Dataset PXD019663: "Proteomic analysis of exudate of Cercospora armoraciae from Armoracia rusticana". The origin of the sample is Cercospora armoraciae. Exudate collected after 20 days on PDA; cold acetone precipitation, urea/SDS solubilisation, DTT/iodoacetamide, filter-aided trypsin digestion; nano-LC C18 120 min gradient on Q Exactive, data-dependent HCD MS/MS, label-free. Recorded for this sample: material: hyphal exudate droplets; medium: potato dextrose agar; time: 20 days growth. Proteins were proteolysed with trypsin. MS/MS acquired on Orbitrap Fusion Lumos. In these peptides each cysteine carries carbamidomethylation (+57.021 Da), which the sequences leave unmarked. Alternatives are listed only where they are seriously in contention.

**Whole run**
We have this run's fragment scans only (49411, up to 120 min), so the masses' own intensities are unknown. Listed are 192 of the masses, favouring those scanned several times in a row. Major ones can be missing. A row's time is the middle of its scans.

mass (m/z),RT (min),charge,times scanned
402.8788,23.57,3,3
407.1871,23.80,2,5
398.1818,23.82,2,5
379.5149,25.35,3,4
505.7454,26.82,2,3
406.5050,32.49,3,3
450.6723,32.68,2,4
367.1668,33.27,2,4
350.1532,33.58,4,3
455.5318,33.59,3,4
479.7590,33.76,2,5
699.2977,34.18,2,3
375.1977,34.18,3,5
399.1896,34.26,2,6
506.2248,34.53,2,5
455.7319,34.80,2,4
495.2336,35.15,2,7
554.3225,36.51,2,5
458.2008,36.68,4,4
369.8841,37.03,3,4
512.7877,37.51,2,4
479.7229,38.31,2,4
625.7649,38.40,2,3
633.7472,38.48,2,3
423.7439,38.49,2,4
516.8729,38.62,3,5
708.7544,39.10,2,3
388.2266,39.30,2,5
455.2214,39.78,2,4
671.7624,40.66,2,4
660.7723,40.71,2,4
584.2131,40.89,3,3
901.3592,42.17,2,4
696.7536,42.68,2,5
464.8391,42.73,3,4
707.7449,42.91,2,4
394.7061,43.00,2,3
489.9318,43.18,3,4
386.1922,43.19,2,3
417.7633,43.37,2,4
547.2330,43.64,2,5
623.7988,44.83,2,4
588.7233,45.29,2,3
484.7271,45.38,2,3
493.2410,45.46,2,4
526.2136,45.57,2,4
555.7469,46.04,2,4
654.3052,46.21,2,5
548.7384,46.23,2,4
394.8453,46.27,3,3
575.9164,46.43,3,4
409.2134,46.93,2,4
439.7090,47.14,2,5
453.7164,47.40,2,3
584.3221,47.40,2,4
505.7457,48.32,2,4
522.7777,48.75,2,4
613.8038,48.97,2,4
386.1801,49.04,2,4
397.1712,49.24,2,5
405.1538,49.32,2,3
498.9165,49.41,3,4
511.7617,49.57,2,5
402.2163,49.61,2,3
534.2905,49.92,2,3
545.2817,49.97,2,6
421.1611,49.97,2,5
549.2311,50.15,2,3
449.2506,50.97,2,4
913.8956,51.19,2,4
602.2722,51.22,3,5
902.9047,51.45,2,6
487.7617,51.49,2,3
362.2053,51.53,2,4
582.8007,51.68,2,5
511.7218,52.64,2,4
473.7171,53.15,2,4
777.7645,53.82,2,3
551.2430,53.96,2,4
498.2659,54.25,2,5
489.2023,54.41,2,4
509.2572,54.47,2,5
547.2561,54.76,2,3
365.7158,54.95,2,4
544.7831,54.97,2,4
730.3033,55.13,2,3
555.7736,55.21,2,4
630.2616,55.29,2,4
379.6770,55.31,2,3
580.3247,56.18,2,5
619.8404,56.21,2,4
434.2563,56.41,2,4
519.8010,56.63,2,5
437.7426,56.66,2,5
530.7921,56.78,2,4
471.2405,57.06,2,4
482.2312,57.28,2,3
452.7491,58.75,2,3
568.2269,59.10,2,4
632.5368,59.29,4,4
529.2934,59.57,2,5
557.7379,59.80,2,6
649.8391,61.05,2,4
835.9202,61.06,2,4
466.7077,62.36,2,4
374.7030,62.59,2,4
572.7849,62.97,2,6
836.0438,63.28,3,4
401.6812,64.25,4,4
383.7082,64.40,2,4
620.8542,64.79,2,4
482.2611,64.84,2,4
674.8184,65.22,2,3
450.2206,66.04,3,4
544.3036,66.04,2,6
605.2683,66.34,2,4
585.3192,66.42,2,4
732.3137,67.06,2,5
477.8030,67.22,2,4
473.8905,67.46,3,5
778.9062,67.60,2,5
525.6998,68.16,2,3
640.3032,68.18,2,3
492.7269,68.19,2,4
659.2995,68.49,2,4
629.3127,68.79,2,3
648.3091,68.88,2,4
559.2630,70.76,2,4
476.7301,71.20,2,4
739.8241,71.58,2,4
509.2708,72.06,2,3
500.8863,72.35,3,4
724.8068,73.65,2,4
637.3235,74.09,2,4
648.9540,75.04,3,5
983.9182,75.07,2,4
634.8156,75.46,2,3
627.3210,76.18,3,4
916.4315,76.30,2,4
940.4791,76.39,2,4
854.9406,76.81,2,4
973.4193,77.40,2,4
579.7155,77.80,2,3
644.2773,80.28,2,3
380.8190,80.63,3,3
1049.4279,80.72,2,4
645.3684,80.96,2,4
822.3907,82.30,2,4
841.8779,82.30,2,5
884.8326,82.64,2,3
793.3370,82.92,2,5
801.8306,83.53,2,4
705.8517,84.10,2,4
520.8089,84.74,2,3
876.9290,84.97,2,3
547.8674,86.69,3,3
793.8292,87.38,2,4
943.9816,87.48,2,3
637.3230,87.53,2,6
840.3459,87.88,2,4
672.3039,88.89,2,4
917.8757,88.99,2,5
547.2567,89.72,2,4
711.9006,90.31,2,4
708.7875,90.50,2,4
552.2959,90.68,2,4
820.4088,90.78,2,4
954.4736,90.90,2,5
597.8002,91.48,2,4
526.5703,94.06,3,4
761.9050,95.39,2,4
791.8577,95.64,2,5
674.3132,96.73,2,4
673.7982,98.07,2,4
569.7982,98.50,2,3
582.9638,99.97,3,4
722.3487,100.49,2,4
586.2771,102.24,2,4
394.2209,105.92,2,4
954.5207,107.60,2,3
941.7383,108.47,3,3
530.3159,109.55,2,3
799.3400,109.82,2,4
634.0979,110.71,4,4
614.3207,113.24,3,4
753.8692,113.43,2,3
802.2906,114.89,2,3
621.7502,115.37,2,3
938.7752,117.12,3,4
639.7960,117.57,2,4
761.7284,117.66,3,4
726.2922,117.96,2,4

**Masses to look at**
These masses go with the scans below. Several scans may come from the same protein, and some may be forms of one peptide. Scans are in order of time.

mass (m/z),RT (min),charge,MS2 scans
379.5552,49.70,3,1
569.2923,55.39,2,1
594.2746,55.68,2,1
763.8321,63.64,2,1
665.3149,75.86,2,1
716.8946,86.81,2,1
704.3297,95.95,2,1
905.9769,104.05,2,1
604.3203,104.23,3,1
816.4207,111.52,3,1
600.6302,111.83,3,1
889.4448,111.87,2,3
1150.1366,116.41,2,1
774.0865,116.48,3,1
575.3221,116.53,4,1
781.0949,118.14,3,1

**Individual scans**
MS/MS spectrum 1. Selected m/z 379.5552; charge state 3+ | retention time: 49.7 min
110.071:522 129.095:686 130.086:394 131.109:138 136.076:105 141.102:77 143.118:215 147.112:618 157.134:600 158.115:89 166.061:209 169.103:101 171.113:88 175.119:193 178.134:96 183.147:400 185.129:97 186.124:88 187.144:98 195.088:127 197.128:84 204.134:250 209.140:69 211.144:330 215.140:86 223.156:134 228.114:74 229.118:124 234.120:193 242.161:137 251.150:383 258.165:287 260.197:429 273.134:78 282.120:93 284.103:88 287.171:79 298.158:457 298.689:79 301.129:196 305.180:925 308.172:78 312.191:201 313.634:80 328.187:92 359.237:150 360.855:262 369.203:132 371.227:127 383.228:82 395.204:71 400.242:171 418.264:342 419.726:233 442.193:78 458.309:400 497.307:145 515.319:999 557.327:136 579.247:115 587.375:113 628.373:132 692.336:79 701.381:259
Peak labels:
y1 147.112
a2 157.134
imm. H 110.071
y2 260.197
y1-NH3 130.086
y7 701.381
y8^2 419.726
y5 557.327
y3-H2O 371.227
b2 185.129
int. HGS 282.120
int. LHG 308.172
int. LHGS 395.204
Proposed peptides:
  AILHGSPAEIK as its M+1 isotope	99%

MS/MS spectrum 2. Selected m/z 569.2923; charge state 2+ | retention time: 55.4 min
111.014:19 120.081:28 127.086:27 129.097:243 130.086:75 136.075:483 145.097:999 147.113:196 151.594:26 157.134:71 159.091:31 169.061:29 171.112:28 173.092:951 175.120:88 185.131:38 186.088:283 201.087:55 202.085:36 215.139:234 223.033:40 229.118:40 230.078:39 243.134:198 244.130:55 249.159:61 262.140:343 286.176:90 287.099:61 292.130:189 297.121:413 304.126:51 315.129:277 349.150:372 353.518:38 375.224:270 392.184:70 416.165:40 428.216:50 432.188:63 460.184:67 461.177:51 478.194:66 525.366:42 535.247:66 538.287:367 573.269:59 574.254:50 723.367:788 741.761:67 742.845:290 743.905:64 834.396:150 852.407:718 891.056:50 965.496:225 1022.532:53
Peak labels:
a2 145.097
b2 173.092
y6 723.367
y7 852.407
imm. Y 136.075
int. EGQ-H2O 297.121
int. GQY 349.150
y4 538.287
y2 262.140
int. GQ 186.088
int. EGQ 315.129
y3 375.224
int. IE-CO 215.139
y8 965.496
int. IE 243.134
y1 147.113
int. QY 292.130
y7-H2O 834.396
b3 286.176
y1-NH3 130.086
int. AI-CO 157.134
int. YID 392.184
int. EGQY 478.194
y2-H2O 244.130
int. IEGQ 428.216
int. ID 229.118
int. AI 185.131
Proposed peptides:
  TAIEGQYIDK	99%

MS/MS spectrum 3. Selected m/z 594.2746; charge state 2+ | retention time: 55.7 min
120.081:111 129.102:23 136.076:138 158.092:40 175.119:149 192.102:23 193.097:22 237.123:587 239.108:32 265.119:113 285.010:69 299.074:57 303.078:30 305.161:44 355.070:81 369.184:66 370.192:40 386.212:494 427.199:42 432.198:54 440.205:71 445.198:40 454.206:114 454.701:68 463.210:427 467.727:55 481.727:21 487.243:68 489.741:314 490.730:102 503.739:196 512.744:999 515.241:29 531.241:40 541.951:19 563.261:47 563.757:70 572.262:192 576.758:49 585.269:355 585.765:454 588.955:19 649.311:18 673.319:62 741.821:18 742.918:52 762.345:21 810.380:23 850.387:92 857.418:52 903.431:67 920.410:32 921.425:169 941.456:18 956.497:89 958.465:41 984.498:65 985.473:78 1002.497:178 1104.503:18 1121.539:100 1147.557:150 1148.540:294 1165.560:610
Peak labels: -
Proposed peptides: unassigned

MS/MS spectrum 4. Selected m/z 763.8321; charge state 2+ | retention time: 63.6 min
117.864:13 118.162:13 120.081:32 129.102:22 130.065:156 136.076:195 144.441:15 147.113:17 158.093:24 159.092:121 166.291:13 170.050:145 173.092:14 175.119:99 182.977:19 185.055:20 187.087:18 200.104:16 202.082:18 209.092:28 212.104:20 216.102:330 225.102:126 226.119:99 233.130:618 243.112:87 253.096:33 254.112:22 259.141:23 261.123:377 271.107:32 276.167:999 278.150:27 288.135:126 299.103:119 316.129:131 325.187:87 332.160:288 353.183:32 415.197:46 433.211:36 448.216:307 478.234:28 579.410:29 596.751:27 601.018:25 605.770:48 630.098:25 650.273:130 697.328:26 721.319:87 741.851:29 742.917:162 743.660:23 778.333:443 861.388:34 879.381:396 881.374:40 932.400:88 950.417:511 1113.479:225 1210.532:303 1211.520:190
Peak labels:
y2 276.167
int. PY-CO 233.130
y10 950.417
y8 778.333
y9 879.381
int. PY 261.123
y4 448.216
y12 1210.532
int. PYA 332.160
y11 1113.479
imm. Y 136.076
b2 316.129
y6 650.273
a2 288.135
imm. W 159.092
y1 175.119
y10-H2O 932.400
y12^2 605.770
int. PYAT 433.211
y1-NH3 158.093
y2-NH3 259.141
int. AT 173.092
Proposed peptides:
  WEPYATGASDGDTR as its M+1 isotope	99%

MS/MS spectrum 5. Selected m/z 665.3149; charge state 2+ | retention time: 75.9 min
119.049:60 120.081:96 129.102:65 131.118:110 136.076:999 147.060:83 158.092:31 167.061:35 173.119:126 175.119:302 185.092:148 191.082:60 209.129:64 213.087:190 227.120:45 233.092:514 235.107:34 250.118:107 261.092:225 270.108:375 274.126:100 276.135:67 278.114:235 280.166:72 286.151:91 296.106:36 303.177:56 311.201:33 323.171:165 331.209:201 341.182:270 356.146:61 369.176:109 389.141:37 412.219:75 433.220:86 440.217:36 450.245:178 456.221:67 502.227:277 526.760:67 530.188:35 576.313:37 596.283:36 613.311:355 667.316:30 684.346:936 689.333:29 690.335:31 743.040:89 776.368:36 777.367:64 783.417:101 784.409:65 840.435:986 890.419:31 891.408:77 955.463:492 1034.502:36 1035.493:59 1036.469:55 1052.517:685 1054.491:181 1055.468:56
Peak labels:
imm. Y 136.076
y7 840.435
y5 684.346
y9 1052.517
y8 955.463
int. PDG 270.108
y4 613.311
y1 175.119
b2 278.114
int. PD 213.087
y3 450.245
int. PD-CO 185.092
int. PDGV 369.176
a2 250.118
y6 783.417
imm. F 120.081
y2-NH3 286.151
y3-NH3 433.220
y9^2 526.760
int. FQ 276.135
y9-NH3 1035.493
y2 303.177
y9-H2O 1034.502
y4-NH3 596.283
int. PDGVA 440.217
b5-NH3 530.188
int. AY 235.107
y1-NH3 158.092
y5-NH3 667.316
Proposed peptides:
  YNPDGVAYFQR	99%

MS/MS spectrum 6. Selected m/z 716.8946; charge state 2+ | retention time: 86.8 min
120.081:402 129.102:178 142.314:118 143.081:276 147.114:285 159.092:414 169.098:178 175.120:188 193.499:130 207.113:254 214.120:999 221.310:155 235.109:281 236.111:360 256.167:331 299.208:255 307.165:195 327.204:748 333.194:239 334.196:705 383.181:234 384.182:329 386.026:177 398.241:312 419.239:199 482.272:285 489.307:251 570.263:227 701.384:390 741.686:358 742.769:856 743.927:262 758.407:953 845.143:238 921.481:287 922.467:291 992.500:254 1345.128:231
Peak labels:
b3 214.120
y8 758.407
b4 327.204
y7 701.384
int. AAL 256.167
y9 921.481
y1 147.114
b2 143.081
a4 299.208
y10 992.500
y5 489.307
y1-H2O 129.102
Proposed peptides:
  AAALLAYGPDSAALK as its M+1 isotope	99%

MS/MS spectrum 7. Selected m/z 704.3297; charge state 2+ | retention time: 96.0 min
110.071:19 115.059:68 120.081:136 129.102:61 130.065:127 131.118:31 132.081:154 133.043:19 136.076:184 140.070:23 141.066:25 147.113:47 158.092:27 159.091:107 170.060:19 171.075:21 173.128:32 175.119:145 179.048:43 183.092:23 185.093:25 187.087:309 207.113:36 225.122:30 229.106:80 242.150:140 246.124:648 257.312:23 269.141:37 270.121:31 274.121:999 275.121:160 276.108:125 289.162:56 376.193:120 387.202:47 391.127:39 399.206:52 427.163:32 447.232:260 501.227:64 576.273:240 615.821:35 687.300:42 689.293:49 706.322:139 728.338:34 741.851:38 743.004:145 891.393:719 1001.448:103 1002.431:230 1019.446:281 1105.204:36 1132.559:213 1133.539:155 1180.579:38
Peak labels:
b2 274.121
y8 891.393
a2 246.124
y9 1019.446
y5 447.232
y6 576.273
y9-NH3 1002.431
y1 175.119
int. LQ 242.150
y4 376.193
imm. W 159.091
y9-H2O 1001.448
y9-H2O^2 501.227
y3 289.162
b3 387.202
y7-H2O 687.300
y1-NH3 158.092
Proposed peptides:
  SWLQWEEASGGR as its M+2 isotope	99%

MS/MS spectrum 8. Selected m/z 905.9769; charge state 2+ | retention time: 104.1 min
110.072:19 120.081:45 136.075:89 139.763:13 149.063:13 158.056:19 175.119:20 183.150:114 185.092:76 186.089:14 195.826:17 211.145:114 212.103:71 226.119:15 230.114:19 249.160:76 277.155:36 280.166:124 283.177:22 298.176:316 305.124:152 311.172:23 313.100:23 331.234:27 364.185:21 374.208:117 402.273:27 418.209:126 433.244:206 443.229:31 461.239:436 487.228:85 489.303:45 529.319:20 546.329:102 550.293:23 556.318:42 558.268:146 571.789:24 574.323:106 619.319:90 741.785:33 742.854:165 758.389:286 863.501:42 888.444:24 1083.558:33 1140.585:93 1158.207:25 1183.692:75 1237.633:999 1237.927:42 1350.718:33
Peak labels:
y12 1237.633
b4 461.239
b3 298.176
y7 758.389
a4 433.244
b3-H2O 280.166
int. PIY 374.208
int. PI-CO 183.150
int. PI 211.145
b5 574.323
a5 546.329
y11 1140.585
y12^2 619.319
imm. Y 136.075
b2 185.092
int. IY-CO 249.160
int. GPG 212.103
imm. F 120.081
b5-H2O 556.318
int. IY 277.155
y10 1083.558
y13 1350.718
b4-H2O 443.229
y1 175.119
int. PQ 226.119
Proposed peptides:
  SPIYIPGPVEPQFGPGR	99%

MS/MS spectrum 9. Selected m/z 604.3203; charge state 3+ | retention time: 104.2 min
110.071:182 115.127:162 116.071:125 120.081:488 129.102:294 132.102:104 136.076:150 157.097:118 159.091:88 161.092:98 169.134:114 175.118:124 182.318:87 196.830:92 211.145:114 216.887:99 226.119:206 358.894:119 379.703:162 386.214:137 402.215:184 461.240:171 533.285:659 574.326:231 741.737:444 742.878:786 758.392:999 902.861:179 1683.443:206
Same neutral mass as scan 8, at another charge and at about the same time. The peaks in common include that scan's b4, b5, y1 and y7.
Peak labels:
y7 758.392
y5 533.285
imm. F 120.081
b5 574.326
int. PQ 226.119
b4 461.240
y7^2 379.703
imm. Y 136.076
y4 386.214
y1 175.118
a2 157.097
int. PI 211.145
Proposed peptides:
  SPIYIPGPVEPQFGPGR	90%

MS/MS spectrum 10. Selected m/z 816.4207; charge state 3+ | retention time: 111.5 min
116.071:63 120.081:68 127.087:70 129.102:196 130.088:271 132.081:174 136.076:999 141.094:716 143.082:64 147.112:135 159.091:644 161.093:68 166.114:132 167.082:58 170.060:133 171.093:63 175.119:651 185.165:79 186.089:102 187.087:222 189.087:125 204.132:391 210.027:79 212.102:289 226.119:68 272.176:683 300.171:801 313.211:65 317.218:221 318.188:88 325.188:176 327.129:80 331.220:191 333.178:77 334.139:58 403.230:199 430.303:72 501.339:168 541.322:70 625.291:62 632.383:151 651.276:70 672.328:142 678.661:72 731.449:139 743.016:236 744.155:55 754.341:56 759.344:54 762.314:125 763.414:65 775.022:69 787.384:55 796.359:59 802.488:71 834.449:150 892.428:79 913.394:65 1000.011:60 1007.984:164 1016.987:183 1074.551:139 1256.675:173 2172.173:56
Peak labels:
b2 300.171
a2 272.176
imm. W 159.091
y2 204.132
int. PGG 212.102
y1-NH3 130.088
y3 317.218
y1-H2O 129.102
y13 1256.675
y5 501.339
y6 632.383
y7 731.449
y22^2 1074.551
y1 147.112
int. PGGD 327.129
y4 430.303
y8 802.488
b4 541.322
Proposed peptides:
  IWIQGGVHGNEPGGDQAVMALLGK	90%

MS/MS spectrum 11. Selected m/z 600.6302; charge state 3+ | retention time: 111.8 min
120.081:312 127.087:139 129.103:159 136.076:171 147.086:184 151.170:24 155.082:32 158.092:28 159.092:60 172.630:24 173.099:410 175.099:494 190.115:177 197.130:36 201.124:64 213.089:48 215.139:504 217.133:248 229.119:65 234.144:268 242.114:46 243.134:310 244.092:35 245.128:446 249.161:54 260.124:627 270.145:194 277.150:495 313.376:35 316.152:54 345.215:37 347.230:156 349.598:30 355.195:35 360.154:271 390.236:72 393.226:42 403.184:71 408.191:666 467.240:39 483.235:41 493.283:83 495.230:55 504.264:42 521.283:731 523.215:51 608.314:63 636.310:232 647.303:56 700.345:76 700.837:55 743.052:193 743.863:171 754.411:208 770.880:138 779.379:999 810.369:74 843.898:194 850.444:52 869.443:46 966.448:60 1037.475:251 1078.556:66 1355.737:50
Peak labels:
y14^2 779.379
y4 521.283
a2 215.139
imm. F 120.081
b2 243.134
y5 636.310
y15^2 843.898
y13^2 743.863
y12^2 700.345
y9 1078.556
y7 850.444
y3 393.226
y1-NH3 158.092
Proposed peptides:
  LEASGLEVETLDQAFR + a sodium ion in place of a proton (+21.982 Da) (site open)	90%

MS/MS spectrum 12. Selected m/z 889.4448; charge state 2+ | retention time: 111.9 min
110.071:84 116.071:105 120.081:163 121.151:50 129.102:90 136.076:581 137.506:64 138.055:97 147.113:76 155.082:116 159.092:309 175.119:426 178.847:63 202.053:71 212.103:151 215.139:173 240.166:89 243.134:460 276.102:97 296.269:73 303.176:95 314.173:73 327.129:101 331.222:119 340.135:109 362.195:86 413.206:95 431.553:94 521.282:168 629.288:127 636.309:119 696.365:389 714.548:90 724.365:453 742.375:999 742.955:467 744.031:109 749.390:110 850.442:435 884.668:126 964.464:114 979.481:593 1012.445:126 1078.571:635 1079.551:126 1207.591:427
Relative to scan 11, this peptide measures about 21.99 Da lighter. Recurring here: that scan's b2, y4, y5 and y7.
Peak labels:
y8 979.481
b2 243.134
y13-NH3^2 724.365
y7 850.442
y10 1207.591
y1 175.119
a2 215.139
y4 521.282
imm. F 120.081
y5 636.309
y6 749.390
b3 314.173
Proposed peptides:
  LEASGLEVETLDQAFR	90%

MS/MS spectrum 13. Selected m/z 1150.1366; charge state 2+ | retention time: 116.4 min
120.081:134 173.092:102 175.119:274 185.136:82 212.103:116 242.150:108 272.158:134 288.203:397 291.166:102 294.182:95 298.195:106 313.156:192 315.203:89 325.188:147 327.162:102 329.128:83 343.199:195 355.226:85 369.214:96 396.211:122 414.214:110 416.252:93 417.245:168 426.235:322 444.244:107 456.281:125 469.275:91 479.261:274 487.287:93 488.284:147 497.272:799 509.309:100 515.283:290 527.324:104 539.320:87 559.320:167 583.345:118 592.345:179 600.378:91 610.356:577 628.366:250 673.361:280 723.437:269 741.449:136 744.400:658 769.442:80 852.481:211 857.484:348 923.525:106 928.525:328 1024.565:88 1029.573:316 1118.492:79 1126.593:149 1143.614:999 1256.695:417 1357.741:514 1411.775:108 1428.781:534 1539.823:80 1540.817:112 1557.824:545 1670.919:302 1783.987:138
Peak labels:
y11 1143.614
b6-H2O 497.272
y7 744.400
b7-H2O 610.356
y15 1557.824
y14 1428.781
y13 1357.741
y12 1256.695
y2 288.203
y8 857.484
y9 928.525
b5-H2O 426.235
y10 1029.573
y16 1670.919
b6 515.283
y6 673.361
y1 175.119
b8-H2O 723.437
b7 628.366
b9-H2O 852.481
int. ATGL 343.199
y3 417.245
y5 559.320
y11-NH3 1126.593
y4 488.284
y17 1783.987
b8 741.449
int. TGL 272.158
y15-H2O 13C 1540.817
int. GLA 242.150
b5 444.244
b10-H2O 923.525
b2 173.092
a5 416.252
a6 487.287
b11-H2O 1024.565
y15-H2O 1539.823
Proposed peptides:
  TATGLALLEATINTAIANAAEIR as its M+1 isotope	99%

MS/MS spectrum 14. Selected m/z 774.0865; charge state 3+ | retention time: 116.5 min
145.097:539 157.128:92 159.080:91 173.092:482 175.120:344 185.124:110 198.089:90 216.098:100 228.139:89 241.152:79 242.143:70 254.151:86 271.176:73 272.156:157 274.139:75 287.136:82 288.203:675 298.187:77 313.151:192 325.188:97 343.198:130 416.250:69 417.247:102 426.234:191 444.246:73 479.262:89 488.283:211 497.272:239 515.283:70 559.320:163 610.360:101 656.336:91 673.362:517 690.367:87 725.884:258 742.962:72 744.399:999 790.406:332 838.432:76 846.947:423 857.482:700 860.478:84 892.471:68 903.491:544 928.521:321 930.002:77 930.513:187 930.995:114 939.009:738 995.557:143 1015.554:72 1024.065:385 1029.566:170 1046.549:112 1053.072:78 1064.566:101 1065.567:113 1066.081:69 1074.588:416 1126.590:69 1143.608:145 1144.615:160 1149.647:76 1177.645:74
Peak labels:
y7 744.399
y18^2 939.009
y8 857.482
y2 288.203
y17^2 903.491
a2 145.097
y6 673.362
b2 173.092
y16^2 846.947
y21^2 1074.588
y20^2 1024.065
y1 175.120
y15^2 790.406
y9 928.521
b6-H2O 497.272
y4 488.283
b4-H2O 313.151
b5-H2O 426.234
y10 1029.566
y5 559.320
y11 13C 1144.615
y11 1143.608
y19^2 995.557
int. ATGL 343.198
b11 13C 1065.567
b11-H2O 1046.549
y3 417.247
b7-H2O 610.360
b11 1064.566
int. NT 216.098
y6-NH3 656.336
int. NT-H2O 198.089
int. NTA 287.136
y18-H2O^2 930.002
a12 1149.647
y16-NH3^2 838.432
b3 274.139
b12 1177.645
y2-NH3 271.176
b5 444.246
y20-NH3^2 1015.554
b6 515.283
y21-NH3^2 1066.081
a5 416.250
y11-NH3 1126.590
b9 892.471
Proposed peptides:
  TATGLALLEATINTAIANAAEIR with a sodium ion in place of a proton (+21.982 Da); the site is not settled	90%

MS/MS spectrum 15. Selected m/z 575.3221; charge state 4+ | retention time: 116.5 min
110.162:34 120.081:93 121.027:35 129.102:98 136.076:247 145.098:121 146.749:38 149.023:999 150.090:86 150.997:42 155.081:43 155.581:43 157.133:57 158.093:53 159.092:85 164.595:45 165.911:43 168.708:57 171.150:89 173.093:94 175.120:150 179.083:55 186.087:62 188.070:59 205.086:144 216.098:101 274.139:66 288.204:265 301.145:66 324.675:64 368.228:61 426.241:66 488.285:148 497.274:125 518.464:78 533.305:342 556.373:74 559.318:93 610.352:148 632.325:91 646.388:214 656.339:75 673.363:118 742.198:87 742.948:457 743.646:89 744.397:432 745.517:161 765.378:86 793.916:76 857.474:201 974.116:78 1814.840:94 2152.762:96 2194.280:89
Relative to scan 14, this peptide measures about 21.98 Da lighter. Shared peaks include that scan's b3, y1, y2, y4, y5, y6, y7 and y8.
Peak labels:
y7 744.397
y2 288.204
y8 857.474
y1 175.120
b7-H2O 610.352
y4 488.285
b6-H2O 497.274
a2 145.098
y6 673.363
b2 173.093
y5 559.318
y6-NH3 656.339
b5-H2O 426.241
b3 274.139
y1-NH3 158.093
b2-H2O 155.081
Proposed peptides:
  TATGLALLEATINTAIANAAEIR	90%

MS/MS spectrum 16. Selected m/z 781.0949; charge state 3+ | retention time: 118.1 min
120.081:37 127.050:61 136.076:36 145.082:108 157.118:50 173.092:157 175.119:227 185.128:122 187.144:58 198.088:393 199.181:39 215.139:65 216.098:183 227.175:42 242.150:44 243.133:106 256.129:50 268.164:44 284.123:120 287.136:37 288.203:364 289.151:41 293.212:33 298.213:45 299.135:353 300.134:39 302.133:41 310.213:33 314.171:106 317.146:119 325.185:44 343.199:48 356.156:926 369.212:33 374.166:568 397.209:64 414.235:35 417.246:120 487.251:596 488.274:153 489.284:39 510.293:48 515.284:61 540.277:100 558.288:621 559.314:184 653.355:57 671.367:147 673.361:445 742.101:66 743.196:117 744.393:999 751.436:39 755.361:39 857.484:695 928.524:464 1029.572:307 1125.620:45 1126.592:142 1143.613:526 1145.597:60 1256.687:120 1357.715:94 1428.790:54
Against scan 15, this peptide measures about 43.00 Da heavier. The peaks in common include scan 15's y1, y2, y5, y6, y7 and y8. Shifted by that mass: that scan's b2 to 216.098, b3 to 317.146.
Peak labels:
y7 744.393
b4-H2O 356.156
y8 857.484
b6 558.288
b5 487.251
b4 374.166
y11 1143.613
y9 928.524
y6 673.361
b2-H2O 198.088
y2 288.203
b3-H2O 299.135
y10 1029.572
y1 175.119
y5 559.314
b2 216.098
int. AT 173.092
b7 671.367
y11-NH3 1126.592
int. LA 185.128
y12 1256.687
int. EAT-H2O 284.123
y3 417.246
b3 317.146
int. LE 243.133
int. LEA 314.171
b6-H2O 540.277
int. TI 215.139
y10^2 515.284
int. TI-CO 187.144
b7-H2O 653.355
y14 1428.790
int. ATGL 343.199
int. LAL 298.213
int. GLA 242.150
int. LL 227.175
a3 289.151
int. EAT 302.133
int. LL-CO 199.181
int. NTA 287.136
Proposed peptides:
  (carb)-TATGLALLEATINTAIANAAEIR	90%

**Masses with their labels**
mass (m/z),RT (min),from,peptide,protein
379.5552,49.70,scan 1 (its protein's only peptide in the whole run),AILHGSPAEIK as its M+1 isotope,Alpha/beta hydrolase fold-3 domain-containing protein (A0A9P3CG38) (rests on one peptide)
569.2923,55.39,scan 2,TAIEGQYIDK,Small ribosomal subunit protein uS17 N-terminal domain-containing protein (A0A9P3FAS9)
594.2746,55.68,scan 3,unassigned,-
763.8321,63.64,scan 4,WEPYATGASDGDTR as its M+1 isotope,Carboxypeptidase M14B (A0A9P3FL35)
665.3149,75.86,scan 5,YNPDGVAYFQR,Carboxypeptidase M14B (A0A9P3FL35)
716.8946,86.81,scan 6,AAALLAYGPDSAALK as its M+1 isotope,Aspartate aminotransferase (A0A9P3FEH1)
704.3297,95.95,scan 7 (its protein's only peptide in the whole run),SWLQWEEASGGR as its M+2 isotope,Alpha/beta hydrolase fold-3 domain-containing protein (A0A9P3CG38) (rests on one peptide)
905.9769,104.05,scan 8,SPIYIPGPVEPQFGPGR,Formamidase (A0A9P3FIH3)
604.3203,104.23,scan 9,SPIYIPGPVEPQFGPGR,Formamidase (A0A9P3FIH3)
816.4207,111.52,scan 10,IWIQGGVHGNEPGGDQAVMALLGK,Carboxypeptidase M14B (A0A9P3FL35)
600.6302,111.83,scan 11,LEASGLEVETLDQAFR with a sodium ion in place of a proton (+21.982 Da) (unlocalised),Carboxypeptidase M14B (A0A9P3FL35)
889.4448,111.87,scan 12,LEASGLEVETLDQAFR,Carboxypeptidase M14B (A0A9P3FL35)
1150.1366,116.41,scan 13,TATGLALLEATINTAIANAAEIR as its M+1 isotope,a variant or close relative of Carboxypeptidase M14B (A0A9P3FL35)
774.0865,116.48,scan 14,"TATGLALLEATINTAIANAAEIR and a sodium ion in place of a proton (+21.982 Da), position not fixed by the fragments",a variant or close relative of Carboxypeptidase M14B (A0A9P3FL35)
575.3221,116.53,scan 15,TATGLALLEATINTAIANAAEIR,a variant or close relative of Carboxypeptidase M14B (A0A9P3FL35)
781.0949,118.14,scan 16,(carb)-TATGLALLEATINTAIANAAEIR,a variant or close relative of Carboxypeptidase M14B (A0A9P3FL35)

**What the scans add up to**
- Scans 1 and 7: 2 peptides of Alpha/beta hydrolase fold-3 domain-containing protein (CKM354_000146500, A0A9P3CG38, Cercospora kikuchii). These scans cover residues 8-30 of its 319 residues.
- Scans 4, 5, 10, 11, 12, 13, 14, 15 and 16: 5 peptides of Carboxypeptidase M14B (CKM354_001100100, A0A9P3FL35, Cercospora kikuchii) or of its close relatives.